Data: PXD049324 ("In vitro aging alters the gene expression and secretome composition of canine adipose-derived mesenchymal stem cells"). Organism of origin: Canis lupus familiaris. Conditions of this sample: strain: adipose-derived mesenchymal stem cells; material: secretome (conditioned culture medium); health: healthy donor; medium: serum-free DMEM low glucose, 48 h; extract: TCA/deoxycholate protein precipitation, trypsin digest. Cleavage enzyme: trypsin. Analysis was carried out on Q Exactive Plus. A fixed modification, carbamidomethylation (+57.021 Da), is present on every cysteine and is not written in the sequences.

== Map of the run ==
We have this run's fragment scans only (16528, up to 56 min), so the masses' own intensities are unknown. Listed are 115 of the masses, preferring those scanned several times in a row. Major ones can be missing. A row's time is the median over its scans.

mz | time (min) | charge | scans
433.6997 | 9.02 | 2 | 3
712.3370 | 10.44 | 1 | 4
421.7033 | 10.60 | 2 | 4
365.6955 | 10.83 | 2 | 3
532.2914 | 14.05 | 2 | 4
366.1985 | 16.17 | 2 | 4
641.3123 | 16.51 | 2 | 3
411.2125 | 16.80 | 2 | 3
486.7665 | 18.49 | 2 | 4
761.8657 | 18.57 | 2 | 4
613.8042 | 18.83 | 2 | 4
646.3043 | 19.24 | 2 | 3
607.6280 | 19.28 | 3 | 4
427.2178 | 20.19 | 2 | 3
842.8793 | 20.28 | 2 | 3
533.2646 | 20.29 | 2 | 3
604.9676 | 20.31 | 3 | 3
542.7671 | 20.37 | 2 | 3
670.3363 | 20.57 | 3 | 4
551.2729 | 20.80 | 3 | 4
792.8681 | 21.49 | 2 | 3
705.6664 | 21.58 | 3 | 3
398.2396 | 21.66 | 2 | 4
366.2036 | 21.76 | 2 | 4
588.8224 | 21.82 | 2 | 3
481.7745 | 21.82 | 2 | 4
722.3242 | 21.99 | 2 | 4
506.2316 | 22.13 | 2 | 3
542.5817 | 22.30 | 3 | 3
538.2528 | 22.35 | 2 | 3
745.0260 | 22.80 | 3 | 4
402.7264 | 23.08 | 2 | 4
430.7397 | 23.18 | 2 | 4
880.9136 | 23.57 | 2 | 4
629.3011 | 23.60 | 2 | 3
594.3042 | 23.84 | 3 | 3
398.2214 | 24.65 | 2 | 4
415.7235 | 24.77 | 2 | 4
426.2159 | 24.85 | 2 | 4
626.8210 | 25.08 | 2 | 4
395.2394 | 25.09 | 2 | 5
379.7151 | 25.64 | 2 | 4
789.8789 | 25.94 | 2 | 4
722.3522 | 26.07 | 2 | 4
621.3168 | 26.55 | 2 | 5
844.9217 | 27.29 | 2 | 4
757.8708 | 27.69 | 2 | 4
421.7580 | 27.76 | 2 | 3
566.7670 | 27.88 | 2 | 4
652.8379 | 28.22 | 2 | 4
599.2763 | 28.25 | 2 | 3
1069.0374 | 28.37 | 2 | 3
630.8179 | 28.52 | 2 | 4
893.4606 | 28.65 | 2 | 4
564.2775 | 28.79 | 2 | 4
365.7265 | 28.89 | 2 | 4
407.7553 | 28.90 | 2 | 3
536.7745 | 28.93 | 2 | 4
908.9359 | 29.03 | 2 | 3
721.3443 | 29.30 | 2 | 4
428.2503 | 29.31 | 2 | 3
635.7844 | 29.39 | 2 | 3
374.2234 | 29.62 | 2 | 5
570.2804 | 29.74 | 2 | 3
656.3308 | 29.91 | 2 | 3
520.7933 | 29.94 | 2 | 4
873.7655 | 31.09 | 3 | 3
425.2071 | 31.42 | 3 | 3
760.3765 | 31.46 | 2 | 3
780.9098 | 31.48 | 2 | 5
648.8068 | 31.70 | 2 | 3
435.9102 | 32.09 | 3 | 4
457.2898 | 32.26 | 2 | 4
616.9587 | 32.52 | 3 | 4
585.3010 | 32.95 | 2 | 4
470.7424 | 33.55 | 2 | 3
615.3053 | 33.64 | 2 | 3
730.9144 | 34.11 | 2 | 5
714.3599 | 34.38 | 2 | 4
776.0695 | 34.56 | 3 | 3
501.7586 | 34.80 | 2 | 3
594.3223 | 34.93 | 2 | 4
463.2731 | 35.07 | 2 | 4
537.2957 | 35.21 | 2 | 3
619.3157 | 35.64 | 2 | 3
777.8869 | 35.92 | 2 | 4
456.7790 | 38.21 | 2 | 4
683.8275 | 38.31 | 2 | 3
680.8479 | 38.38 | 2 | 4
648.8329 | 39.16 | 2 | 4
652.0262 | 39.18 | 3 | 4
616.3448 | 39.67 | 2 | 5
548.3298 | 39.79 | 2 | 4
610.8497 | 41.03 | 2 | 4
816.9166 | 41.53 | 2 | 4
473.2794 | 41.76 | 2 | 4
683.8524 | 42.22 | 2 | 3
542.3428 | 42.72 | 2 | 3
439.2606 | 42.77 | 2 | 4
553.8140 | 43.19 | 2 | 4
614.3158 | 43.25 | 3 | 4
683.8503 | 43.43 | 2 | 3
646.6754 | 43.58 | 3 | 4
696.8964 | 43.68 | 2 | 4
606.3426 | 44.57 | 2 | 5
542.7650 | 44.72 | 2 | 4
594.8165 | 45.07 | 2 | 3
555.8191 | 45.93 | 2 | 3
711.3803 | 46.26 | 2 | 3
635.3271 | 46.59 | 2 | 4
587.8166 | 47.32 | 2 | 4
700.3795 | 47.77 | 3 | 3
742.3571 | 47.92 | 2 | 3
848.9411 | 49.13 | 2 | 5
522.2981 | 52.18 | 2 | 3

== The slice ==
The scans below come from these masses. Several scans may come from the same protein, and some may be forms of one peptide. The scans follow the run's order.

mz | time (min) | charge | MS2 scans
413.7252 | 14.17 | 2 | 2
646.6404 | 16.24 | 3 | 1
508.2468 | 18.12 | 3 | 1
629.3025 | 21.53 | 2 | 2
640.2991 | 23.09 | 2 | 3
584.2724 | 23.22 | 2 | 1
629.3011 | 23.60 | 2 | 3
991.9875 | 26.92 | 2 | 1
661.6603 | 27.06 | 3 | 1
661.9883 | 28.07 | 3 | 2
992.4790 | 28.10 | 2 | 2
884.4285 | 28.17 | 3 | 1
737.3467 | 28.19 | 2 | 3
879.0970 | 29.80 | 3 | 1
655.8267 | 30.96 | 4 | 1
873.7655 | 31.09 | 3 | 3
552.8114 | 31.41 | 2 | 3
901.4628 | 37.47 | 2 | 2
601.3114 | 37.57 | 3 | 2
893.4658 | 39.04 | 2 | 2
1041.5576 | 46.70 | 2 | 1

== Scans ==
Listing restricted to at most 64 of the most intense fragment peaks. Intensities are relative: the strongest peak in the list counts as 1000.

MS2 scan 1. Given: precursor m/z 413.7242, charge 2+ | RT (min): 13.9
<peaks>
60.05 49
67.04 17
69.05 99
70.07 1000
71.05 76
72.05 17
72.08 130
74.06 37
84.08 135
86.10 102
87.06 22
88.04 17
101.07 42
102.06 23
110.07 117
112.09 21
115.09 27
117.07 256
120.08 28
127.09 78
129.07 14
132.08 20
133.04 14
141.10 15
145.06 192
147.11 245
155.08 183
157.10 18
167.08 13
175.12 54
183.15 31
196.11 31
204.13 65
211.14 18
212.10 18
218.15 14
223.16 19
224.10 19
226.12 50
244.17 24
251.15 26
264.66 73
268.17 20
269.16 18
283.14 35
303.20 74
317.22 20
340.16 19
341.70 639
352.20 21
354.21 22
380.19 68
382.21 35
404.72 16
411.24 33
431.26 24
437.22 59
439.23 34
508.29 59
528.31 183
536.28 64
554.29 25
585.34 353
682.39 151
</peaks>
Identified fragments: y_1 at 147.11, y_3 at 303.20, y_4 at 431.26, y_5 at 528.31, y_5++ at 264.66, y_6 at 585.34, y_7 at 682.39, y_7++ at 341.70, b_2 at 145.06, b_3-H2O at 224.10, a_2 at 117.07, parent-H2O++ at 404.72, PG-CO internal at 127.09, PG internal at 155.08, GV internal at 157.10, PQ internal at 226.12, GPQ internal at 283.14, GPQG internal at 340.16, PGPQ internal at 380.19, PQGV internal at 382.21, PGPQG internal at 437.22, PGPQGV internal at 536.28, immonium S at 60.05, immonium P at 70.07, immonium V at 72.08, immonium K-NH3 at 84.08, immonium Q at 101.07
Peptide call: GSPGPQGVK
Certainty: 0.98

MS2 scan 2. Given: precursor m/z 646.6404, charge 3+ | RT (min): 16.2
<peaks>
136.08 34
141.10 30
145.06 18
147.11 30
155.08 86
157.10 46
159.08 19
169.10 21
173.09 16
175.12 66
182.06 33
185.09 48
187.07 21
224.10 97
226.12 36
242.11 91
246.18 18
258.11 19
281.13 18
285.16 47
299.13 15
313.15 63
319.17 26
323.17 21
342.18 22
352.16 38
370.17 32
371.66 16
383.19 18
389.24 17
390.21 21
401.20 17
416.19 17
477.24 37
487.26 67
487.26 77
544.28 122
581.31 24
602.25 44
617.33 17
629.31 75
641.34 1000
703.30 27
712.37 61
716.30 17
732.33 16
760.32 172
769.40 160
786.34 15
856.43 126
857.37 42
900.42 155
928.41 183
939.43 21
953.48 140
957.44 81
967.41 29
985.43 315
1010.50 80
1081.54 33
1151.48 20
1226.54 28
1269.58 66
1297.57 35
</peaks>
Identified fragments: y_1 at 175.12, y_3 at 319.17, y_4 at 390.21, y_5 at 487.26, y_6 at 544.28, y_7 at 641.34, y_8 at 712.37, y_9 at 769.40, y_10 at 856.43, y_11 at 953.48, y_11++ at 477.24, y_12 at 1010.50, y_13 at 1081.54, b_2 at 145.06, b_4 at 416.19, b_6 at 602.25, b_7 at 703.30, b_8 at 760.32, b_9 at 857.37, b_10 at 928.41, b_11 at 985.43, b_14 at 1226.54, b_15 at 1297.57, b_8-H2O++ at 371.66, a_8 at 732.33, a_10 at 900.42, a_11 at 957.44, a_15 at 1269.58, PA-CO internal at 141.10, GP internal at 155.08, PS-CO internal at 157.10, TG internal at 159.08, PA internal at 169.10, PS internal at 185.09, GE internal at 187.07, GPS-H2O internal at 224.10, GPA internal at 226.12, GPS internal at 242.11, GPSG internal at 299.13, AGPS internal at 313.15, PAGP internal at 323.17
Peptide call: SGDRGETGPAGPSGAPGPAGSR
Certainty: 0.99

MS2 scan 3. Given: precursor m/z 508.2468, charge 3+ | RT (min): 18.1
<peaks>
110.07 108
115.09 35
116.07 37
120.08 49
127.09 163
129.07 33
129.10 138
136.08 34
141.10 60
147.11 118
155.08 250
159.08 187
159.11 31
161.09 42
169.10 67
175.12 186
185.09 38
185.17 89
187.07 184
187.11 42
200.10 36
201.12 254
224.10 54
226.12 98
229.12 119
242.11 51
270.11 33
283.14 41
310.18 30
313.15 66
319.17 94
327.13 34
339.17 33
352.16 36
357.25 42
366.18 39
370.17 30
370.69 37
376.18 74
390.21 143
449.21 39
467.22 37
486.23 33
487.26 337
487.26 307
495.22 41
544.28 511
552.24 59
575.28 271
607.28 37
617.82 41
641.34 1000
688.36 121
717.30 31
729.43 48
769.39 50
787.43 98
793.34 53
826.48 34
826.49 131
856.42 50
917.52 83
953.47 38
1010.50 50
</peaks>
Against scan 2, this peptide measures about 415.18 Da lighter. Shared peaks include scan 2's y_4, y_5, y_6, y_7, y_9, y_10, y_11 and y_12. Shifted by that mass: that scan's b_6 to 187.07 (b_2 here).
Identified fragments: y_1 at 175.12, y_3 at 319.17, y_4 at 390.21, y_5 at 487.26, y_6 at 544.28, y_7 at 641.34, y_9 at 769.39, y_10 at 856.42, y_11 at 953.47, y_12 at 1010.50, b_2 at 187.07, b_3-H2O at 270.11, b_4-H2O at 327.13, b_6-H2O at 495.22, b_7-H2O at 552.24, b_10-H2O at 793.34, a_2 at 159.08, GP-CO internal at 127.09, AG internal at 129.07, PA-CO internal at 141.10, GP internal at 155.08, PA internal at 169.10, PS internal at 185.09, GPS-H2O internal at 224.10, GPA internal at 226.12, GPS internal at 242.11, GPAG internal at 283.14, AGPS internal at 313.15, PAGPSG internal at 467.22
Peptide call: GETGPAGPSGAPGPAGSR
Certainty: 0.99

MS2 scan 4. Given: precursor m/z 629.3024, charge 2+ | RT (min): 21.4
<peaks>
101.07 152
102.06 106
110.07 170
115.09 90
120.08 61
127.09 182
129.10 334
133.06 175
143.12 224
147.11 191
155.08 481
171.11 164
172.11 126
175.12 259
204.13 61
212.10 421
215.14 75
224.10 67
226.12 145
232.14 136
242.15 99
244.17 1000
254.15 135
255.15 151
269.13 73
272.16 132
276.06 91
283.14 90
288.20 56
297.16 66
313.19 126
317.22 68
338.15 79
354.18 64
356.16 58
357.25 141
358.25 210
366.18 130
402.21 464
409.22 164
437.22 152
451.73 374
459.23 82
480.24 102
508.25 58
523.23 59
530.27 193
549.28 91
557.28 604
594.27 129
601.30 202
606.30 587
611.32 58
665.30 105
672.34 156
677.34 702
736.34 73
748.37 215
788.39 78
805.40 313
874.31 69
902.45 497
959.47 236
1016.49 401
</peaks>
Identified fragments: y_1 at 175.12, y_2 at 232.14, y_4 at 402.21, y_5 at 549.28, y_6 at 606.30, y_7 at 677.34, y_8 at 748.37, y_9 at 805.40, y_10 at 902.45, y_10++ at 451.73, y_11 at 959.47, y_11++ at 480.24, y_12 at 1016.49, y_13++ at 557.28, b_5 at 356.16, y_8-NH3++ at 366.18, b_3-H2O at 224.10, b_5-H2O at 338.15, PG-CO internal at 127.09, PG internal at 155.08, PGG internal at 212.10, PGA internal at 226.12, GGPG internal at 269.13, GPGA internal at 283.14, PGAA internal at 297.16, PGAAG internal at 354.18, PGGPGA internal at 437.22, immonium F at 120.08
Peptide call: GSPGGPGAAGFP(+15.99)GGR
Certainty: 0.70

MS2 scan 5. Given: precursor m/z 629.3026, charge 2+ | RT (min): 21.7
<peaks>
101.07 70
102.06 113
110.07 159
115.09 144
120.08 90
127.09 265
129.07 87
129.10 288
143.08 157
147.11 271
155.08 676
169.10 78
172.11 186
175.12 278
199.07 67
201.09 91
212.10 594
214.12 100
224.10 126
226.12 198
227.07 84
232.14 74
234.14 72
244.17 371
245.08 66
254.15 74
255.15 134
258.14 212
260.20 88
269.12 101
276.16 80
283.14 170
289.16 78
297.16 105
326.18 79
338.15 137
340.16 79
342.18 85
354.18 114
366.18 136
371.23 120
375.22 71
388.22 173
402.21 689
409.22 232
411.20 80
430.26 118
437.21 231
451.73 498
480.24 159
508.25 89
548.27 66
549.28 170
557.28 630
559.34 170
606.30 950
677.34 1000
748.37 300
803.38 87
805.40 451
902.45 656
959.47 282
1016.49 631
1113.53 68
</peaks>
Identified fragments: y_1 at 175.12, y_2 at 232.14, y_3 at 289.16, y_4 at 402.21, y_5 at 549.28, y_6 at 606.30, y_7 at 677.34, y_8 at 748.37, y_9 at 805.40, y_10 at 902.45, y_10++ at 451.73, y_11 at 959.47, y_11++ at 480.24, y_12 at 1016.49, y_13++ at 557.28, y_8-NH3++ at 366.18, b_3-H2O at 224.10, b_5-H2O at 338.15, a_3 at 214.12, GA-CO internal at 101.07, AA-CO internal at 115.09, PG-CO internal at 127.09, GA internal at 129.07, AA internal at 143.08, PG internal at 155.08, PGG internal at 212.10, PGA internal at 226.12, GGPG internal at 269.12, GPGA internal at 283.14, PGAA internal at 297.16, PGAAG internal at 354.18, PGGPGA internal at 437.21, immonium F at 120.08
Peptide call: GSPGGPGAAGFP(+15.99)GGR
Certainty: 0.90

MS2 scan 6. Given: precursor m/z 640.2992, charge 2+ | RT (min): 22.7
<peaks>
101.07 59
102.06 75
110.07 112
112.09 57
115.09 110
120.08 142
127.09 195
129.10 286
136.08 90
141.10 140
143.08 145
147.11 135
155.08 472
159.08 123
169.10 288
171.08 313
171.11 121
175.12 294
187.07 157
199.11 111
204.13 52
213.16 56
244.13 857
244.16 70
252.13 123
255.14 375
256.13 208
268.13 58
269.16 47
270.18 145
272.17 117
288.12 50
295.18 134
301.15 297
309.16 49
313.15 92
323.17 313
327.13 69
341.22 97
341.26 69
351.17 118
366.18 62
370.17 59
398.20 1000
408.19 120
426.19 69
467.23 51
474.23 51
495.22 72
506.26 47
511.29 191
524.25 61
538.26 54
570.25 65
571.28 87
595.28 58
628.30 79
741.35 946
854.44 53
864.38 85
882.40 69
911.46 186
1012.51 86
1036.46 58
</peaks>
Against scan 3, this peptide measures about 243.13 Da lighter. Shared peaks include that scan's b_2. Shifted by that mass: scan 3's y_5 to 244.13 (y_3 here), y_6 to 301.15 (y_4 here), y_7 to 398.20 (y_5 here).
Identified fragments: y_3 at 244.13, y_4 at 301.15, y_5 at 398.20, b_2 at 187.07, b_3 at 288.12, b_7 at 570.25, b_11 at 882.40, b_13 at 1036.46, y_8-H2O at 595.28, b_4-H2O at 327.13, b_6-H2O at 495.22, b_11-H2O at 864.38, a_2 at 159.08, PGP internal at 252.13, TGP internal at 256.13, AGPS internal at 313.15, PAGP internal at 323.17, PAGPSG internal at 467.23, immonium E at 102.06
Peptide call: GETGPAGPSGAPGPAG
Certainty: 0.90

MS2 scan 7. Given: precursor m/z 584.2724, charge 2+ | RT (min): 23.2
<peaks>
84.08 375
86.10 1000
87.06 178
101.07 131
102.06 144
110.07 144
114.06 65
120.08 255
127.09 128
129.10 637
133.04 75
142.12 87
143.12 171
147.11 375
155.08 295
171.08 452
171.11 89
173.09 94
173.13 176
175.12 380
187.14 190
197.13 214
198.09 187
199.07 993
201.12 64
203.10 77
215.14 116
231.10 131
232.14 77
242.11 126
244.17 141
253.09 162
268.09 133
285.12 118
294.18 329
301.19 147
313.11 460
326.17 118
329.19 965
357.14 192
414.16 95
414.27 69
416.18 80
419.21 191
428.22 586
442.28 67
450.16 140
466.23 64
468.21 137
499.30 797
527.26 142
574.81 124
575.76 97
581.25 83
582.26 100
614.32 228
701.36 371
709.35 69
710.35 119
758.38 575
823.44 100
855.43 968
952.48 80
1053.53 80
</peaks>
Identified fragments: y_1 at 175.12, y_2 at 232.14, y_3 at 329.19, y_4 at 442.28, y_5 at 499.30, y_6 at 614.32, y_7 at 701.36, y_8 at 758.38, y_9 at 855.43, y_9++ at 428.22, b_2 at 199.07, b_3 at 313.11, y_9-H2O++ at 419.21, b_5-NH3 at 450.16, a_1 at 114.06, a_2 at 171.08, a_3 at 285.12, parent-NH3++ at 575.76, PG-CO internal at 127.09, GL-CO internal at 143.12, PG internal at 155.08, GL internal at 171.11, PGS internal at 242.11, PGSD internal at 357.14, PGSDG internal at 414.16, immonium L/I at 86.10, immonium N at 87.06
Peptide call: (+26.02)-DGNPGSDGLPGR
Certainty: 0.90

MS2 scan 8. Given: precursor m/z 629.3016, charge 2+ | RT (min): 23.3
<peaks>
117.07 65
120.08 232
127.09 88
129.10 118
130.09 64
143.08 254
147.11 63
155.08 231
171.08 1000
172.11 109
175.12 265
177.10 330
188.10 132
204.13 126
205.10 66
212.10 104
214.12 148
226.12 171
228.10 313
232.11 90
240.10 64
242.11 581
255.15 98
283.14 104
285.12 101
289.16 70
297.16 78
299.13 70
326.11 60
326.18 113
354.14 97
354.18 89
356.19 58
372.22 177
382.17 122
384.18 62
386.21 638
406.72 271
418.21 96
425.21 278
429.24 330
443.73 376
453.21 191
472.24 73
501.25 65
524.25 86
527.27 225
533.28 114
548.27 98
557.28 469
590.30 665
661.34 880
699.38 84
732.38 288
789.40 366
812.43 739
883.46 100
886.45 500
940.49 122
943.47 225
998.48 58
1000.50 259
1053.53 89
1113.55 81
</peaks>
The same precursor as scan 5, but 2 min later. A modification may sit on another residue here, which would move the fragments between the two sites. Recurring here: that scan's y_1, y_3 and y_13++.
Identified fragments: y_1 at 175.12, y_3 at 289.16, y_4 at 386.21, y_5 at 533.28, y_6 at 590.30, y_7 at 661.34, y_8 at 732.38, y_9 at 789.40, y_10 at 886.45, y_10++ at 443.73, y_11 at 943.47, y_11++ at 472.24, y_12 at 1000.50, y_13 at 1113.55, y_13++ at 557.28, b_3-H2O at 240.10, b_5-H2O at 354.14, a_2 at 117.07, GP-CO internal at 127.09, AA internal at 143.08, GP internal at 155.08, P(+15.99)G internal at 171.08, GF-CO internal at 177.10, GF internal at 205.10, GGP internal at 212.10, PGA internal at 226.12, P(+15.99)GG internal at 228.10, GPGA internal at 283.14, PGAA internal at 297.16, PGAAG internal at 354.18, P(+15.99)GGPG internal at 382.17, P(+15.99)GGPGA internal at 453.21, PGAAGF internal at 501.25, immonium F at 120.08
Peptide call: GSP(+15.99)GGPGAAGFPGGR
Certainty: 0.75

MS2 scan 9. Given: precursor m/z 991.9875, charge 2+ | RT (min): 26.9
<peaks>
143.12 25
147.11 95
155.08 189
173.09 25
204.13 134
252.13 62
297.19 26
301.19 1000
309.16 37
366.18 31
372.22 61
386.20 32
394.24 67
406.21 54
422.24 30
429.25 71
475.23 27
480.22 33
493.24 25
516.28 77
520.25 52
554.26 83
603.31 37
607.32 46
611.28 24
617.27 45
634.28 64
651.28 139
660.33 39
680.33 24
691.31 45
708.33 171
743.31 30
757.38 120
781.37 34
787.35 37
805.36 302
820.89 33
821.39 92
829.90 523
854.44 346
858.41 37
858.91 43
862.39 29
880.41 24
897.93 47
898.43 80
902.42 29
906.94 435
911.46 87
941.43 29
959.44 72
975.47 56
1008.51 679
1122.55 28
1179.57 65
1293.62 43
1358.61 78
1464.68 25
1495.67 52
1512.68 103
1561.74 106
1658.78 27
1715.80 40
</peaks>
Identified fragments: y_1 at 147.11, y_2 at 204.13, y_3 at 301.19, y_4 at 372.22, y_5 at 429.25, y_6 at 516.28, y_7 at 603.31, y_8 at 660.33, y_9 at 757.38, y_10 at 854.44, y_11 at 911.46, y_12 at 1008.51, y_13 at 1122.55, y_14 at 1179.57, y_15 at 1293.62, y_17 at 1464.68, y_18 at 1561.74, y_18++ at 781.37, y_19 at 1658.78, y_19++ at 829.90, y_20 at 1715.80, y_20++ at 858.41, y_21++ at 906.94, b_5 at 422.24, b_11 at 975.47, y_19-H2O++ at 820.89, y_19-NH3++ at 821.39, y_21-H2O++ at 897.93, y_21-NH3++ at 898.43, a_2 at 143.12, a_5 at 394.24, PG internal at 155.08, PGP internal at 252.13, GPPG internal at 309.16, PPGN internal at 366.18, PGPPG internal at 406.21, PPGNN internal at 480.22, PGPPGS internal at 493.24, PGPPGN internal at 520.25
Peptide call: GLPGPPGNNGNPGPPGSSGAPGK
Certainty: 0.99

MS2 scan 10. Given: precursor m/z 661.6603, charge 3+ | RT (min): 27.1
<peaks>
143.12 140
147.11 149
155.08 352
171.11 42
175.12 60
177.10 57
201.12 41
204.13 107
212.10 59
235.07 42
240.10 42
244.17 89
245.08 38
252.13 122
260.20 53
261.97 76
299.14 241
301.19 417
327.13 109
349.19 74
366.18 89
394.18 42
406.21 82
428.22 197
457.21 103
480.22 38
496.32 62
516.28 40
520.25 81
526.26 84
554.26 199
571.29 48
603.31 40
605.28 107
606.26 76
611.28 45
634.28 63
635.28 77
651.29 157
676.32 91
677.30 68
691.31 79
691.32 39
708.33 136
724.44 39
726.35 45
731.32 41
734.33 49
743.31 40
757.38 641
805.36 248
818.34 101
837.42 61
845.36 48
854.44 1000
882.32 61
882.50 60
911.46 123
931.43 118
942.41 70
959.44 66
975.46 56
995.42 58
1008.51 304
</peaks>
Same neutral mass as scan 9, at another charge and at about the same time. The peaks in common include scan 9's y_2, y_3, y_6, y_7, y_9, y_10, y_11 and y_12.
Identified fragments: y_1 at 147.11, y_2 at 204.13, y_3 at 301.19, y_6 at 516.28, y_7 at 603.31, y_9 at 757.38, y_10 at 854.44, y_11 at 911.46, y_12 at 1008.51, b_2 at 171.11, b_11 at 975.46, y_10-NH3 at 837.42, a_2 at 143.12, PG internal at 155.08, NP internal at 212.10, PGP internal at 252.13, PGPP internal at 349.19, PPGN internal at 366.18, PGPPG internal at 406.21, PGSSGA internal at 457.21, PPGNN internal at 480.22, PGPPGN internal at 520.25
Peptide call: GLPGPPGNNGNPGPPGSSGAPGK
Certainty: 0.90

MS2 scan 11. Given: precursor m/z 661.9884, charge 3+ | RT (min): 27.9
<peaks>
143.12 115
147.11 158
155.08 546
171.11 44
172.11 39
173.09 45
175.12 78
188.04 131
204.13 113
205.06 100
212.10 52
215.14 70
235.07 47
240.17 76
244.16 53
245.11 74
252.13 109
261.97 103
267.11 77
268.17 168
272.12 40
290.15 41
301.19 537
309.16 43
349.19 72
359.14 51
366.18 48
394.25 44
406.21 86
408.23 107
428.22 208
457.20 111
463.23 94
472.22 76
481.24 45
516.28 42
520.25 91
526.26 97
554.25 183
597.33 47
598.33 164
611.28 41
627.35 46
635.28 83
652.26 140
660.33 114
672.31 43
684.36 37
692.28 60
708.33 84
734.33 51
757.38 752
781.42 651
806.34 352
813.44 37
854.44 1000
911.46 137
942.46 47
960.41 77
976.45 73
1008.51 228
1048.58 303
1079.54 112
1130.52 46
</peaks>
Against scan 9, this peptide measures about 0.98 Da heavier. Shared peaks include scan 9's y_2, y_3, y_6, y_8, y_9, y_10, y_11 and y_12. Shifted by that mass: that scan's b_11 to 976.45.
Identified fragments: y_1 at 147.11, y_2 at 204.13, y_3 at 301.19, y_6 at 516.28, y_8 at 660.33, y_9 at 757.38, y_10 at 854.44, y_11 at 911.46, y_12 at 1008.51, b_2 at 171.11, b_3 at 268.17, b_11 at 976.45, b_13 at 1130.52, a_2 at 143.12, a_3 at 240.17, PG internal at 155.08, NP internal at 212.10, PGP internal at 252.13, GPPG internal at 309.16, PGPP internal at 349.19, PPGN internal at 366.18, PGPPG internal at 406.21, PGSSGA internal at 457.20, PGPPGN internal at 520.25
Peptide call: GLPGPPGNN(+0.98)GNPGPPGSSGAPGK
Certainty: 0.75
Alternatives: GLPGPPGN(+0.98)NGNPGPPGSSGAPGK (0.15); GLPGPPGNNGN(+0.98)PGPPGSSGAPGK (0.10)

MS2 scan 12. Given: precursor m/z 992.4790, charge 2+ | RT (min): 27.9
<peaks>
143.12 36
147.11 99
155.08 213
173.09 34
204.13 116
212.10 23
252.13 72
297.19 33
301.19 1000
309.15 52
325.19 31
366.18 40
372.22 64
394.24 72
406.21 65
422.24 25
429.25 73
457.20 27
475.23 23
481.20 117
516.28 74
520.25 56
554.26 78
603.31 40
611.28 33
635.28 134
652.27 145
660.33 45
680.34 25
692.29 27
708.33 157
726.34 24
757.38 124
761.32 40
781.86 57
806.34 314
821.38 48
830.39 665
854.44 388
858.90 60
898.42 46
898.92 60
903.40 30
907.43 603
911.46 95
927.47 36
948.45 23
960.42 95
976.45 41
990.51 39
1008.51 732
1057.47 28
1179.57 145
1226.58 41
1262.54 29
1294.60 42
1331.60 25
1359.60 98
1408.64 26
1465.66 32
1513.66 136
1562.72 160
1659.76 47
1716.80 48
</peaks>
Compared with scan 9, the neutral mass is about 0.98 Da heavier. Recurring here: that scan's y_6, y_7, y_8, y_9, y_10, y_11, y_12 and y_14. Moved by the same mass, divided by the ion's charge: scan 9's b_11 to 976.45, y_15 to 1294.60, y_17 to 1465.66, y_18 to 1562.72, y_18++ to 781.86.
Identified fragments: y_1 at 147.11, y_2 at 204.13, y_3 at 301.19, y_4 at 372.22, y_5 at 429.25, y_6 at 516.28, y_7 at 603.31, y_8 at 660.33, y_9 at 757.38, y_10 at 854.44, y_11 at 911.46, y_12 at 1008.51, y_14 at 1179.57, y_15 at 1294.60, y_16 at 1408.64, y_17 at 1465.66, y_18 at 1562.72, y_18++ at 781.86, y_19 at 1659.76, y_19++ at 830.39, y_20 at 1716.80, y_20++ at 858.90, y_21++ at 907.43, b_4 at 325.19, b_5 at 422.24, b_11 at 976.45, y_12-H2O at 990.51, y_19-H2O++ at 821.38, y_21-H2O++ at 898.42, y_21-NH3++ at 898.92, a_2 at 143.12, a_4 at 297.19, a_5 at 394.24, a_11 at 948.45, PG internal at 155.08, NP internal at 212.10, PGP internal at 252.13, GPPG internal at 309.15, PPGN internal at 366.18, PGPPG internal at 406.21, PGSSGA internal at 457.20, PPGNN(+0.98) internal at 481.20, PGPPGN internal at 520.25
Peptide call: GLPGPPGNN(+0.98)GNPGPPGSSGAPGK
Certainty: 0.98

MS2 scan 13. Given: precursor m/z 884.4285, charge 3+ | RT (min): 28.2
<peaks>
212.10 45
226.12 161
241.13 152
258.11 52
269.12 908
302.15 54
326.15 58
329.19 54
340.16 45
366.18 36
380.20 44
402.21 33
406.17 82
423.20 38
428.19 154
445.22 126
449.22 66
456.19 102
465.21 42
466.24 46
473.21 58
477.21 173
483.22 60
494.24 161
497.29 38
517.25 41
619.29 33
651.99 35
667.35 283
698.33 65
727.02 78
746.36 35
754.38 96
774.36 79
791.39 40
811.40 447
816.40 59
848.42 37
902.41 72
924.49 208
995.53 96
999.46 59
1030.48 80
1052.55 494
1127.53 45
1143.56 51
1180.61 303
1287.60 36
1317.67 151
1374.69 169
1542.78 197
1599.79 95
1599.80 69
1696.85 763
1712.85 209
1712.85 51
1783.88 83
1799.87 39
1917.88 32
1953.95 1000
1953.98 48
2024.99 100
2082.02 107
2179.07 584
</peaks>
Identified fragments: y_3 at 329.19, y_5 at 497.29, y_7 at 667.35, y_8 at 754.38, y_9 at 811.40, y_10 at 924.49, y_11 at 995.53, y_12 at 1052.55, y_13 at 1180.61, y_14 at 1317.67, y_15 at 1374.69, y_17 at 1542.78, y_18 at 1599.80, y_19 at 1696.85, y_20 at 1783.88, y_22 at 1953.95, y_23 at 2024.99, y_24 at 2082.02, y_25 at 2179.07, y_28+++ at 816.40, b_3 at 302.15, b_5 at 473.21, b_8 at 698.33, b_5-NH3 at 456.19, a_5 at 445.22, NP internal at 212.10, PGA internal at 226.12, P(+15.99)GS internal at 258.11, PGN internal at 269.12, GNPG internal at 326.15, NPGA internal at 340.16, PGNP internal at 366.18, PGNPG internal at 423.20, PGAP(+15.99)GS internal at 483.22, PGNPGA internal at 494.24, PGPAGH internal at 517.25
Peptide call: GFPGNPGAP(+15.99)GSPGPAGHQGAIGSP(+15.99)GPAGPR
Certainty: 0.40
Alternatives: GFPGNPGAPGSP(+15.99)GPAGHQGAIGSP(+15.99)GPAGPR (0.35)

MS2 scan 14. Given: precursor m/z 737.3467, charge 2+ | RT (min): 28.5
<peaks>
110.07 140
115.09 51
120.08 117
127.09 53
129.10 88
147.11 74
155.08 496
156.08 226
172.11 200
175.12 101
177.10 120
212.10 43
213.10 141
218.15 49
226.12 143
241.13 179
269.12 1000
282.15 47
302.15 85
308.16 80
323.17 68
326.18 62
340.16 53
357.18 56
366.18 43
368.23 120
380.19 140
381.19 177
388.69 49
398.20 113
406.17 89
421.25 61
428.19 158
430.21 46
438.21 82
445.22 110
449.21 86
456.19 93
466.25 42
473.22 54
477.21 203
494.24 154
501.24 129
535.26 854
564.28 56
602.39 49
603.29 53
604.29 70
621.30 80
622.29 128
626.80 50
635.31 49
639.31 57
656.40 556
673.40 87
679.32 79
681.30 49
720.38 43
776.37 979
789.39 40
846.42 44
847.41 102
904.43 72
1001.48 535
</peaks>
Identified fragments: y_1 at 156.08, y_2 at 213.10, y_4 at 381.19, y_5 at 438.21, y_6 at 535.26, y_7 at 622.29, y_8 at 679.32, y_8++ at 340.16, y_9 at 776.37, y_9++ at 388.69, y_10 at 847.41, y_11 at 904.43, y_12 at 1001.48, y_12++ at 501.24, y_15++ at 635.31, b_3 at 302.15, b_5 at 473.22, y_7-H2O at 604.29, y_15-NH3++ at 626.80, b_5-NH3 at 456.19, b_8-NH3 at 681.30, a_2 at 177.10, a_5 at 445.22, PG-CO internal at 127.09, PG internal at 155.08, NP internal at 212.10, PGA internal at 226.12, PGN internal at 269.12, PGAP internal at 323.17, PGNP internal at 366.18, PGAPG internal at 380.19, PGNPGA internal at 494.24, immonium H at 110.07, immonium F at 120.08
Peptide call: GFPGNPGAPGSPGPAGH
Certainty: 0.99

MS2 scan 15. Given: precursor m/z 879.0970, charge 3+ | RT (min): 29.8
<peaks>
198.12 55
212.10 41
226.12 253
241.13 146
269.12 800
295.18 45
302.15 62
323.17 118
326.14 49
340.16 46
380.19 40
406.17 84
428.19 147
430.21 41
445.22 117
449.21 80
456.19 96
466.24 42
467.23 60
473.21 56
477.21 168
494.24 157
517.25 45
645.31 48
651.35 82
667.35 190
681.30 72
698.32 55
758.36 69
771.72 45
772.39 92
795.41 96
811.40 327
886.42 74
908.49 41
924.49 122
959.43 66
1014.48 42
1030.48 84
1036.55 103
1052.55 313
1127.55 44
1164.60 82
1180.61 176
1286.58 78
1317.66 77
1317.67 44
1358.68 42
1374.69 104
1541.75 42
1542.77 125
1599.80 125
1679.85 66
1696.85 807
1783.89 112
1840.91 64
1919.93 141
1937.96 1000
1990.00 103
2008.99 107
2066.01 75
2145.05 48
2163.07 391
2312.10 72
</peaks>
Relative to scan 14, the neutral mass is about 1161.59 Da heavier. Recurring here: scan 14's b_3 and b_5. Shifted by that mass: that scan's y_1 to 1317.66 (y_14 here), y_2 to 1374.69 (y_15 here), y_4 to 1542.77 (y_17 here), y_5 to 1599.80 (y_18 here), y_6 to 1696.85 (y_19 here).
Identified fragments: y_7 at 667.35, y_9 at 811.40, y_10 at 924.49, y_12 at 1052.55, y_13 at 1180.61, y_14 at 1317.66, y_15 at 1374.69, y_17 at 1542.77, y_18 at 1599.80, y_19 at 1696.85, y_20 at 1783.89, y_21 at 1840.91, y_22 at 1937.96, y_23 at 2008.99, y_24 at 2066.01, y_25 at 2163.07, b_3 at 302.15, b_5 at 473.21, b_8 at 698.32, y_22-H2O at 1919.93, y_25-H2O at 2145.05, b_5-NH3 at 456.19, b_8-NH3 at 681.30, a_5 at 445.22, NP internal at 212.10, PGA internal at 226.12, PGN internal at 269.12, PGAP internal at 323.17, GNPG internal at 326.14, NPGA internal at 340.16, PGAPG internal at 380.19, PGAPGS internal at 467.23, PGNPGA internal at 494.24, PGPAGH internal at 517.25
Peptide call: GFPGNPGAPGSPGPAGHQGAIGSP(+15.99)GPAGPR
Certainty: 0.65

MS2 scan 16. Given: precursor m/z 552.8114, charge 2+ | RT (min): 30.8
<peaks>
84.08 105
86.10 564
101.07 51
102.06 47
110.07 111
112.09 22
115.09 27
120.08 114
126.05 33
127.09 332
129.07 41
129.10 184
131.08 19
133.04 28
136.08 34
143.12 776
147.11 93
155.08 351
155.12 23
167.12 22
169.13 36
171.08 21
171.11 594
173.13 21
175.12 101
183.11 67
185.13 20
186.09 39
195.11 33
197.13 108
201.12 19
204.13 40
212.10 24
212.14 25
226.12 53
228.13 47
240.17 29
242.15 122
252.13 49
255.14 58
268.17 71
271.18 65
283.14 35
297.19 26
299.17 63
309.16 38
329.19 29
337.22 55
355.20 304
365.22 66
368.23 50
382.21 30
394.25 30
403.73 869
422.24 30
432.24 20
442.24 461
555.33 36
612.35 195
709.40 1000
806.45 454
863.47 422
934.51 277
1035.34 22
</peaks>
Identified fragments: y_1 at 175.12, y_3 at 329.19, y_4 at 442.24, y_5 at 555.33, y_6 at 612.35, y_7 at 709.40, y_7++ at 355.20, y_8 at 806.45, y_8++ at 403.73, y_9 at 863.47, y_9++ at 432.24, y_10 at 934.51, b_2 at 171.11, b_3 at 242.15, b_4 at 299.17, y_2-NH3 at 255.14, a_2 at 143.12, a_4 at 271.18, AG-CO internal at 101.07, GP-CO internal at 127.09, AG internal at 129.07, GP internal at 155.08, PP-CO internal at 167.12, P(+15.99)G internal at 171.08, LA internal at 185.13, PP internal at 195.11, AGP internal at 226.12, GPP internal at 252.13, PGI internal at 268.17, GPPG internal at 309.16, PPGI internal at 365.22, immonium L/I at 86.10, immonium R-NH3 at 112.09
Peptide call: GLAGPPGIP(+15.99)GPR
Certainty: 0.75

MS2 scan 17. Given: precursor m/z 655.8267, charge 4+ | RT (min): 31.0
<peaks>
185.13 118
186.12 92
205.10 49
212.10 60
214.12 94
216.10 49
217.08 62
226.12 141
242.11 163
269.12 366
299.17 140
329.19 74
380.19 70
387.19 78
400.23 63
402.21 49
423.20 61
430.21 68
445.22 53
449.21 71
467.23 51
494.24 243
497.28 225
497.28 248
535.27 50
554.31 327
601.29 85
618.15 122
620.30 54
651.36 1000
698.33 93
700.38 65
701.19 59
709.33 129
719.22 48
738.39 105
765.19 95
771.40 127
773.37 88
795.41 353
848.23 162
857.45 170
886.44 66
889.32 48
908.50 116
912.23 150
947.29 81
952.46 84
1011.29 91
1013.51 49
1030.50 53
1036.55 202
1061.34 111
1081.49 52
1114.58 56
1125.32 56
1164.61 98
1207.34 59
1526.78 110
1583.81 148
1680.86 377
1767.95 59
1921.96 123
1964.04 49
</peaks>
Identified fragments: y_3 at 329.19, y_4 at 400.23, y_5 at 497.28, y_6 at 554.31, y_7 at 651.36, y_8 at 738.39, y_9 at 795.41, y_10 at 908.50, y_12 at 1036.55, y_13 at 1164.61, y_17 at 1526.78, y_18 at 1583.81, y_19 at 1680.86, y_22 at 1921.96, b_2 at 205.10, b_8 at 698.33, AI internal at 185.13, NP internal at 212.10, PGA internal at 226.12, PGS internal at 242.11, PGN internal at 269.12, GAIG internal at 299.17, PGAPG internal at 380.19, PGNPG internal at 423.20, PGAPGS internal at 467.23, PGNPGA internal at 494.24
Peptide call: GFPGNPGAPGSPGPAGHQGAIGSPGPAGPR at M+1
Certainty: 0.99

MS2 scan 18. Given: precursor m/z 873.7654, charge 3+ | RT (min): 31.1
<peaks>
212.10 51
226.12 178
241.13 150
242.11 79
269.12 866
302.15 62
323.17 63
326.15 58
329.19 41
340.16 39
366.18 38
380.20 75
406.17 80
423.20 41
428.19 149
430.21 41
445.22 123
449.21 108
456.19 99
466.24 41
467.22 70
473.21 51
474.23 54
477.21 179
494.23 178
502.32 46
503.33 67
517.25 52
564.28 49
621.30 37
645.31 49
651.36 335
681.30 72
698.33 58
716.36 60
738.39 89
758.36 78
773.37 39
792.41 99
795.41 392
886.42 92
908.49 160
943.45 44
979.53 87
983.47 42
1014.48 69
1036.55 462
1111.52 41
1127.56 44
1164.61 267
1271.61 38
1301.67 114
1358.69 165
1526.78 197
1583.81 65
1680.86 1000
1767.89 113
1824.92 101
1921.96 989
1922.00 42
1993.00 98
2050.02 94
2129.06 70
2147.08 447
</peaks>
Compared with scan 14, this peptide measures about 1145.60 Da heavier. Shared peaks include scan 14's b_3 and b_5. Shifted by that mass: scan 14's y_1 to 1301.67 (y_14 here), y_2 to 1358.69 (y_15 here), y_4 to 1526.78 (y_17 here), y_5 to 1583.81 (y_18 here), y_6 to 1680.86 (y_19 here).
Identified fragments: y_3 at 329.19, y_7 at 651.36, y_8 at 738.39, y_9 at 795.41, y_10 at 908.49, y_11 at 979.53, y_12 at 1036.55, y_13 at 1164.61, y_14 at 1301.67, y_15 at 1358.69, y_17 at 1526.78, y_18 at 1583.81, y_18++ at 792.41, y_19 at 1680.86, y_20 at 1767.89, y_21 at 1824.92, y_22 at 1921.96, y_23 at 1993.00, y_24 at 2050.02, y_25 at 2147.08, b_3 at 302.15, b_5 at 473.21, b_8 at 698.33, y_25-H2O at 2129.06, b_5-NH3 at 456.19, b_8-NH3 at 681.30, a_5 at 445.22, NP internal at 212.10, PGA internal at 226.12, PGS internal at 242.11, PGN internal at 269.12, PGAP internal at 323.17, GNPG internal at 326.15, NPGA internal at 340.16, PGNP internal at 366.18, PGNPG internal at 423.20, PGAPGS internal at 467.22, PGNPGA internal at 494.23, PGPAGH internal at 517.25
Peptide call: GFPGNPGAPGSPGPAGHQGAIGSPGPAGPR
Certainty: 0.99

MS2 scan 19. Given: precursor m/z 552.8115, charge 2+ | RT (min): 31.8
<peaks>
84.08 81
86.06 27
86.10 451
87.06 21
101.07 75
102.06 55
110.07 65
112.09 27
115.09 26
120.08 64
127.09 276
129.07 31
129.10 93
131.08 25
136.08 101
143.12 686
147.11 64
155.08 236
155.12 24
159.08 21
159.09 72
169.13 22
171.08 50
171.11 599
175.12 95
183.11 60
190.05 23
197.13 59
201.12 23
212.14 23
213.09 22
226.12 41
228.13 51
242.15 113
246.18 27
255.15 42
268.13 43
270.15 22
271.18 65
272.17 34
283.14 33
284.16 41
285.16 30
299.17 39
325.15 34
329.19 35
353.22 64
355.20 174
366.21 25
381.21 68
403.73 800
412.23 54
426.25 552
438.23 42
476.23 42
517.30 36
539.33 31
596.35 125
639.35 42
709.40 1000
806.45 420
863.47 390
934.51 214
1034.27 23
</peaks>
Identified fragments: y_1 at 175.12, y_2 at 272.17, y_3 at 329.19, y_4 at 426.25, y_5 at 539.33, y_6 at 596.35, y_7 at 709.40, y_7++ at 355.20, y_8 at 806.45, y_8++ at 403.73, y_9 at 863.47, y_10 at 934.51, b_2 at 171.11, b_3 at 242.15, b_4 at 299.17, y_2-NH3 at 255.15, a_2 at 143.12, a_4 at 271.18, AG-CO internal at 101.07, GP-CO internal at 127.09, AG internal at 129.07, GP internal at 155.08, P(+15.99)G internal at 171.08, AGP internal at 226.12, GPP(+15.99) internal at 268.13, P(+15.99)GI internal at 284.16, GPP(+15.99)G internal at 325.15, PP(+15.99)GI internal at 381.21, P(+15.99)GIPG internal at 438.23, immonium L/I at 86.10, immonium R-NH3 at 112.09
Peptide call: GLAGPP(+15.99)GIPGPR
Certainty: 0.90

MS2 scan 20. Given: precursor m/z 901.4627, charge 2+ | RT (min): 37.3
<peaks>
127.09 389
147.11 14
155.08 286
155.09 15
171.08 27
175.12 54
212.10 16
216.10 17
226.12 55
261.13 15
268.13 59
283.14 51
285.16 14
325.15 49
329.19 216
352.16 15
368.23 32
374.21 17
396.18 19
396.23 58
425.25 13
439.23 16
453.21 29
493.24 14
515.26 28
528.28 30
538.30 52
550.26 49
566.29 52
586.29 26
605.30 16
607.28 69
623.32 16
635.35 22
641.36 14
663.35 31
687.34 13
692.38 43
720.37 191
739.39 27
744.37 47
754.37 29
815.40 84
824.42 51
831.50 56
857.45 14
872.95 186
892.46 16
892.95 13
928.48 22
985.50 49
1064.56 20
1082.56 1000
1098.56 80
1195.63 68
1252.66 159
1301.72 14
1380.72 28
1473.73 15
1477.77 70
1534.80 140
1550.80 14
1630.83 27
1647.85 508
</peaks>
Identified fragments: y_1 at 175.12, y_3 at 329.19, y_5 at 515.26, y_6 at 586.29, y_7 at 687.34, y_8 at 744.37, y_9 at 815.40, y_10 at 928.48, y_11 at 985.50, y_12 at 1082.56, y_13 at 1195.63, y_14 at 1252.66, y_15 at 1380.72, y_16 at 1477.77, y_16++ at 739.39, y_17 at 1534.80, y_18 at 1647.85, y_18++ at 824.42, y_19++ at 872.95, b_2 at 155.08, b_3 at 268.13, b_4 at 325.15, b_6 at 550.26, b_7 at 607.28, b_8 at 720.37, b_17 at 1473.73, y_12-H2O at 1064.56, y_18-NH3 at 1630.83, b_13-NH3 at 1098.56, a_2 at 127.09, a_8 at 692.38, parent-H2O++ at 892.46, parent-NH3++ at 892.95, P(+15.99)G internal at 171.08, PQ internal at 226.12, GPQ internal at 283.14, P(+15.99)GPQ internal at 396.18, P(+15.99)GPQG internal at 453.21, PP(+15.99)GPQ internal at 493.24, P(+15.99)GPQGL internal at 566.29
Peptide call: GPP(+15.99)GPQGLPGLAGTAGEPGR
Certainty: 0.90

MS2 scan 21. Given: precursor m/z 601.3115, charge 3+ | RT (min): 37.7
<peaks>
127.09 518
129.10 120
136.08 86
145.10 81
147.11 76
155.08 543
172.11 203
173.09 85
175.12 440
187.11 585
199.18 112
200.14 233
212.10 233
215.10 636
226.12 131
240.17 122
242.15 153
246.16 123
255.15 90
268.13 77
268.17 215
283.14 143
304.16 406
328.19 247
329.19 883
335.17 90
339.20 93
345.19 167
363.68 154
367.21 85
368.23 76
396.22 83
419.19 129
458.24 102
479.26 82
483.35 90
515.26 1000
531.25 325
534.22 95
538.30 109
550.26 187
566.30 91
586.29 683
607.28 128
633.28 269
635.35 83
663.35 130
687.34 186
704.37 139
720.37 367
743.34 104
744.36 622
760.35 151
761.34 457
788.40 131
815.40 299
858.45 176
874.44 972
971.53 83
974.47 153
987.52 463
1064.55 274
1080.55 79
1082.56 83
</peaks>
The same neutral mass as scan 20, at another charge and at about the same time. Recurring here: that scan's y_1, y_3, y_5, y_6, y_7, y_8, y_9 and y_12.
Identified fragments: y_1 at 175.12, y_3 at 329.19, y_4 at 458.24, y_5 at 515.26, y_6 at 586.29, y_7 at 687.34, y_8 at 744.36, y_9 at 815.40, y_12 at 1082.56, b_2 at 155.08, b_3 at 268.13, b_6 at 550.26, b_7 at 607.28, b_8 at 720.37, b_10 at 874.44, b_11 at 987.52, y_7-H2O++ at 335.17, y_8-H2O++ at 363.68, y_12-H2O at 1064.55, a_2 at 127.09, TA-CO internal at 145.10, TA internal at 173.09, PQ internal at 226.12, GLA internal at 242.15, GLP internal at 268.17, GPQ internal at 283.14, PGLA internal at 339.20, PQGL internal at 396.22, P(+15.99)GPQGL internal at 566.30
Peptide call: GPP(+15.99)GPQGLPGLAGTAGEPGR
Certainty: 0.70

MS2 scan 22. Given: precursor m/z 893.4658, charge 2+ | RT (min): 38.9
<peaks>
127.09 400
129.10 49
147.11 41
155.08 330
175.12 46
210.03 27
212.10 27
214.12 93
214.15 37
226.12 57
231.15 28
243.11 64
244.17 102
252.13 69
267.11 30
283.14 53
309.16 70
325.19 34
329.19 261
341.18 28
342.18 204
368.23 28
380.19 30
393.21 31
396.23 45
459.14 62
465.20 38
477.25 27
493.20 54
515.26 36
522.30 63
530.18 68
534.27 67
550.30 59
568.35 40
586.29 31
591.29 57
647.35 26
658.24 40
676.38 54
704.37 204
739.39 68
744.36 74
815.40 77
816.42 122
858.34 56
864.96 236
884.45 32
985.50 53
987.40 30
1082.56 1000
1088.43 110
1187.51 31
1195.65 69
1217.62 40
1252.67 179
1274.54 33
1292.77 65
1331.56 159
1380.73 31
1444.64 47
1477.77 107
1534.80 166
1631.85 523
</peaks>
Compared with scan 20, this peptide measures about 15.99 Da lighter. Recurring here: that scan's y_11, y_12, y_13, y_14, y_15, y_16, y_16++ and y_17. Shifted by that mass: scan 20's b_3 to 252.13, b_4 to 309.16, b_6 to 534.27, b_7 to 591.29, b_8 to 704.37.
Identified fragments: y_1 at 175.12, y_3 at 329.19, y_5 at 515.26, y_6 at 586.29, y_8 at 744.36, y_9 at 815.40, y_11 at 985.50, y_12 at 1082.56, y_13 at 1195.65, y_14 at 1252.67, y_15 at 1380.73, y_16 at 1477.77, y_16++ at 739.39, y_17 at 1534.80, y_18 at 1631.85, y_18++ at 816.42, y_19++ at 864.96, b_2 at 155.08, b_3 at 252.13, b_4 at 309.16, b_6 at 534.27, b_7 at 591.29, b_8 at 704.37, a_2 at 127.09, a_8 at 676.38, parent-H2O++ at 884.45, PQ internal at 226.12, GPQ internal at 283.14, GLPG internal at 325.19, PGPQ internal at 380.19, PQGL internal at 396.23, PPGPQ internal at 477.25, PGPQGL internal at 550.30
Peptide call: GPPGPQGLPGLAGTAGEPGR
Certainty: 0.99

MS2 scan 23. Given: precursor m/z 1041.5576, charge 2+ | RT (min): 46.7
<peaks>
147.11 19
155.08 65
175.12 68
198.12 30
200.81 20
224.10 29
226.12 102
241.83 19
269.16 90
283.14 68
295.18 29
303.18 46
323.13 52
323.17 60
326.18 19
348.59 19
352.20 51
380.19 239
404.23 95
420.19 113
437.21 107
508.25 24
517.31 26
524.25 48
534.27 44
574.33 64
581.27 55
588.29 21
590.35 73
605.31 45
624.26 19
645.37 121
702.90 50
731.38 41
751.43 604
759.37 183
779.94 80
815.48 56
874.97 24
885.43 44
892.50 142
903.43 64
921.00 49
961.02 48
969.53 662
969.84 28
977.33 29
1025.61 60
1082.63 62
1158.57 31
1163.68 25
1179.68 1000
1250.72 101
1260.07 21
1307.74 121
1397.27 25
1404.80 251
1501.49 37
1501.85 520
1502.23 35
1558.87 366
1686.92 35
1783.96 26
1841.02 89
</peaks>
Identified fragments: y_1 at 175.12, y_3 at 303.18, y_4 at 404.23, y_5 at 517.31, y_6 at 574.33, y_7 at 645.37, y_9 at 815.48, y_11 at 1025.61, y_12 at 1082.63, y_13 at 1179.68, y_13++ at 590.35, y_14 at 1250.72, y_15 at 1307.74, y_16 at 1404.80, y_16++ at 702.90, y_17 at 1501.85, y_17++ at 751.43, y_18 at 1558.87, y_18++ at 779.94, y_19 at 1686.92, y_20++ at 892.50, y_21 at 1841.02, y_21++ at 921.00, y_22++ at 969.53, b_6 at 524.25, b_7 at 581.27, b_11 at 903.43, y_22-NH3++ at 961.02, b_3-H2O at 224.10, b_11-H2O at 885.43, PG internal at 155.08, PQ-CO internal at 198.12, PQ internal at 226.12, GPQ internal at 283.14, PPGA internal at 323.17, PGPQ internal at 380.19, PGPQG internal at 437.21, PGPQGP internal at 534.27
Peptide call: GSPGPQGPPGAPGPLGIAGITGAR
Certainty: 0.99

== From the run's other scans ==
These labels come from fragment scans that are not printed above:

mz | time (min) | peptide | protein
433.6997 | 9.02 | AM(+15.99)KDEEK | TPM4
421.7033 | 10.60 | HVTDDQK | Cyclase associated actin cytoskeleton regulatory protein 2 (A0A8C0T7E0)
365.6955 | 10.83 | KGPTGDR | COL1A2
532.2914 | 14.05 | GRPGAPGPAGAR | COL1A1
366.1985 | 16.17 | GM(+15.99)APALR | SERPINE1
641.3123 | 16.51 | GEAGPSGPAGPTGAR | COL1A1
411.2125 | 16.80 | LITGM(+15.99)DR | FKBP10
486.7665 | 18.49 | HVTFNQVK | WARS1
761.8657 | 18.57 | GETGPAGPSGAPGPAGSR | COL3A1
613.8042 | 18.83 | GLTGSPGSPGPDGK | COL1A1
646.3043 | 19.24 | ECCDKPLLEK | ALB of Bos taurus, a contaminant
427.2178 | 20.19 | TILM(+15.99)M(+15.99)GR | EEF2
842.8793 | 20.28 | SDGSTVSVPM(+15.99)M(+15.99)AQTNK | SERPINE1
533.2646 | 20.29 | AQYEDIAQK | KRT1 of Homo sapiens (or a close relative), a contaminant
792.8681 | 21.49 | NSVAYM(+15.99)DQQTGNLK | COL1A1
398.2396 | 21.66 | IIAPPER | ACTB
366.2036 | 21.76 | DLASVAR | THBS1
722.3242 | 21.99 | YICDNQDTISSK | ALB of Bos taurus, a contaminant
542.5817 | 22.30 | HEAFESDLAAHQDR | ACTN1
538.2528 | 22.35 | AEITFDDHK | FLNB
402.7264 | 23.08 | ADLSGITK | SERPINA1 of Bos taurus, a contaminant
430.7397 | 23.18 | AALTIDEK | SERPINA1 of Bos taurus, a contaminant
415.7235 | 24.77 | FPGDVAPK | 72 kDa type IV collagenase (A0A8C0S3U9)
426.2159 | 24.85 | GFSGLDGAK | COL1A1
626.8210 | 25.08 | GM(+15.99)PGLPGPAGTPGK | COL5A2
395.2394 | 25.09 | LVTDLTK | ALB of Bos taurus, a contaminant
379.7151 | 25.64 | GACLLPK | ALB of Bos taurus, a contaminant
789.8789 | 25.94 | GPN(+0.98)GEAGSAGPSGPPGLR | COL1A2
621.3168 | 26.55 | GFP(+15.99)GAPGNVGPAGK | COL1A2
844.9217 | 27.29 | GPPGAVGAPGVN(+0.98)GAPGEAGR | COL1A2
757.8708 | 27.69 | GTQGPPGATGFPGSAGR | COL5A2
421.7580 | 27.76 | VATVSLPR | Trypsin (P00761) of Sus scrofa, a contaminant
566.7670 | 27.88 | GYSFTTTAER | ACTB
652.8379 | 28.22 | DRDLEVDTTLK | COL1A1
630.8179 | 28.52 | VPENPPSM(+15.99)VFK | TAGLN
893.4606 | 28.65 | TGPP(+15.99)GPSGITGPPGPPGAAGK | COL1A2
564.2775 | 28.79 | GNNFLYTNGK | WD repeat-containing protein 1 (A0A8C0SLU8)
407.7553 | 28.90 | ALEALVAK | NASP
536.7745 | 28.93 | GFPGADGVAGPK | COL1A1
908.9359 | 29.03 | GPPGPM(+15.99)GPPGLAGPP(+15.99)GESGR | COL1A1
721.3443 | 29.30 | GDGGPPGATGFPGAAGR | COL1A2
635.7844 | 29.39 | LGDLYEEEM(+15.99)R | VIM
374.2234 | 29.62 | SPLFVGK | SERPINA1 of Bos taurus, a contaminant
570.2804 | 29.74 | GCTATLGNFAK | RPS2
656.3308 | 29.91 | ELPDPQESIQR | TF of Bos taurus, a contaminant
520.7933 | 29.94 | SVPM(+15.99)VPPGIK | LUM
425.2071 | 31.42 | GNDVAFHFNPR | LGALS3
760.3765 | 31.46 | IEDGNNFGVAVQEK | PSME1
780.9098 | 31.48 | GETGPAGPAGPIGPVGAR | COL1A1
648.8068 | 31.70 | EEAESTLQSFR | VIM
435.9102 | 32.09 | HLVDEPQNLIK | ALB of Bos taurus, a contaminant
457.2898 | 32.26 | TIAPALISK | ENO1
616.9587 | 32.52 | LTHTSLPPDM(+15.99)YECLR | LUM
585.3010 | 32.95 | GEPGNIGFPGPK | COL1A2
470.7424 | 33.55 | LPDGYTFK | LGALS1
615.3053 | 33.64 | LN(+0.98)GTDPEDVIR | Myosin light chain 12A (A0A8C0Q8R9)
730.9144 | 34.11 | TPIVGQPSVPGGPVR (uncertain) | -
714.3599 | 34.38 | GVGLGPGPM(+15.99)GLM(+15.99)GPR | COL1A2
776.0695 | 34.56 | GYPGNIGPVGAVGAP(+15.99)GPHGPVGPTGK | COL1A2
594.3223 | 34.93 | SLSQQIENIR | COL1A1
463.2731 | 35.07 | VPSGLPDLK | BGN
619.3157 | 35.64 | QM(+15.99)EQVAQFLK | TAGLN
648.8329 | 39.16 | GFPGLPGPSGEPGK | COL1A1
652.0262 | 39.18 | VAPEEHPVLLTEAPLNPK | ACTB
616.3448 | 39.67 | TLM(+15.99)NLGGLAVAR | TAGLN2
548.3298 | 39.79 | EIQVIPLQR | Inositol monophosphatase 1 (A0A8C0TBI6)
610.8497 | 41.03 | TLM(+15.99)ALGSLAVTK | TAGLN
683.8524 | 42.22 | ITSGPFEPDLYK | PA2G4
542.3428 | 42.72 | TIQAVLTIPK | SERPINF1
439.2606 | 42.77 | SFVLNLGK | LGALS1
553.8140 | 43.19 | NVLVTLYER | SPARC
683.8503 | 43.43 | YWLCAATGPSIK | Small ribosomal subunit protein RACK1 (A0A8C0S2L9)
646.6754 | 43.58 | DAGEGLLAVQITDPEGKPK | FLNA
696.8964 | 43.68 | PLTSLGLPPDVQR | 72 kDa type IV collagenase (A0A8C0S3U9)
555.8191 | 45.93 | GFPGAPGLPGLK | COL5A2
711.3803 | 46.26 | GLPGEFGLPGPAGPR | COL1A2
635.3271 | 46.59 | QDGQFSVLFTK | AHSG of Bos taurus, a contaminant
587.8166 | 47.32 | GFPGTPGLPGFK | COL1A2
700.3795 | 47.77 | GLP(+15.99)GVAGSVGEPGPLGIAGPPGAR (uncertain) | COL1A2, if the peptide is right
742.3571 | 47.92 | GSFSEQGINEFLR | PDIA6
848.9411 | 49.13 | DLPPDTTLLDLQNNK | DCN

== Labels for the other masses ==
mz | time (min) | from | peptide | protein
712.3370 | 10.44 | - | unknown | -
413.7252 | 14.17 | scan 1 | GSPGPQGVK | COL3A1
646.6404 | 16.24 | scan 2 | SGDRGETGPAGPSGAPGPAGSR | COL3A1
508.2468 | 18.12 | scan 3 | GETGPAGPSGAPGPAGSR | COL3A1
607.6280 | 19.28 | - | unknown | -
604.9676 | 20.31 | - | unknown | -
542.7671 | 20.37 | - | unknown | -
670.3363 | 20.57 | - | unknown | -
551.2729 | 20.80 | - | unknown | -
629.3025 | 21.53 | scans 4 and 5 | GSPGGPGAAGFP(+15.99)GGR | COL3A1
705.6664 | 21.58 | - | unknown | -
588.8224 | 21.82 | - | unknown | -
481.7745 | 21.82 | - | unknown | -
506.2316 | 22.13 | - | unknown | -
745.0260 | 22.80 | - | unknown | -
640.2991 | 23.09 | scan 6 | GETGPAGPSGAPGPAG | COL3A1
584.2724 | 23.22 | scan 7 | (+26.02)-DGNPGSDGLPGR | COL3A1
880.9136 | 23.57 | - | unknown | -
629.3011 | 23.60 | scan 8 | GSP(+15.99)GGPGAAGFPGGR (uncertain) | COL3A1, if the peptide is right
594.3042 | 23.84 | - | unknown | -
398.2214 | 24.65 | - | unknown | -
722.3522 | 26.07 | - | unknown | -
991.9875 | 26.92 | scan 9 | GLPGPPGNNGNPGPPGSSGAPGK | COL3A1
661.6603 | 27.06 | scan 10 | GLPGPPGNNGNPGPPGSSGAPGK | COL3A1
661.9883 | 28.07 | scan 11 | GLPGPPGNN(+0.98)GNPGPPGSSGAPGK (site uncertain) | COL3A1
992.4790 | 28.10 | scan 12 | GLPGPPGNN(+0.98)GNPGPPGSSGAPGK | COL3A1
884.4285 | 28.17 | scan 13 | GFPGNPGAP(+15.99)GSPGPAGHQGAIGSP(+15.99)GPAGPR (only a guess) | COL3A1, if the peptide is right
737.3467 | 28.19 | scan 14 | GFPGNPGAPGSPGPAGH | COL3A1
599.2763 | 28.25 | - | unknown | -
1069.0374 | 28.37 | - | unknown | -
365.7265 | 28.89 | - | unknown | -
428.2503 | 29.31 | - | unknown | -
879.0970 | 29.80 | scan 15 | GFPGNPGAPGSPGPAGHQGAIGSP(+15.99)GPAGPR (uncertain) | COL3A1, if the peptide is right
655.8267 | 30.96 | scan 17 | GFPGNPGAPGSPGPAGHQGAIGSPGPAGPR at M+1 | COL3A1
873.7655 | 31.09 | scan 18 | GFPGNPGAPGSPGPAGHQGAIGSPGPAGPR | COL3A1
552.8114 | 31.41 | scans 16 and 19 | GLAGPP(+15.99)GIPGPR | COL3A1
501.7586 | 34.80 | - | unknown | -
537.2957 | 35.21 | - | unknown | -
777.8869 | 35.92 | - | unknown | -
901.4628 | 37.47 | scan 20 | GPP(+15.99)GPQGLPGLAGTAGEPGR | COL3A1
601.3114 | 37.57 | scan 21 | GPP(+15.99)GPQGLPGLAGTAGEPGR (uncertain) | COL3A1, if the peptide is right
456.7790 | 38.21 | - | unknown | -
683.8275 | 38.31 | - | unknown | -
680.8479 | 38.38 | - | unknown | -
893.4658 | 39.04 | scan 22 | GPPGPQGLPGLAGTAGEPGR | COL3A1
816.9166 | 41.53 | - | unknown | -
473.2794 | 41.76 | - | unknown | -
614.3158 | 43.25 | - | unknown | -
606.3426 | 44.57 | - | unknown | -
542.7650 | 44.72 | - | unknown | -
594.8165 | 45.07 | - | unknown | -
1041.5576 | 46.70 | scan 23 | GSPGPQGPPGAPGPLGIAGITGAR | COL3A1
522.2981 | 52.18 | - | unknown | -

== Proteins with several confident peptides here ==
- Scans 1, 2, 3, 5, 6, 7, 9, 10, 11, 12, 14, 17, 18, 19, 20, 22 and 23: 12 peptides of Collagen type III alpha 1 chain (COL3A1, A0A8C0MYN9). These scans cover residues 864-901, 933-977, 993-1024, 1061-1082 and 1110-1139 of its 1465 residues. Scans 4, 8, 13, 15, 16 and 21 may belong here too.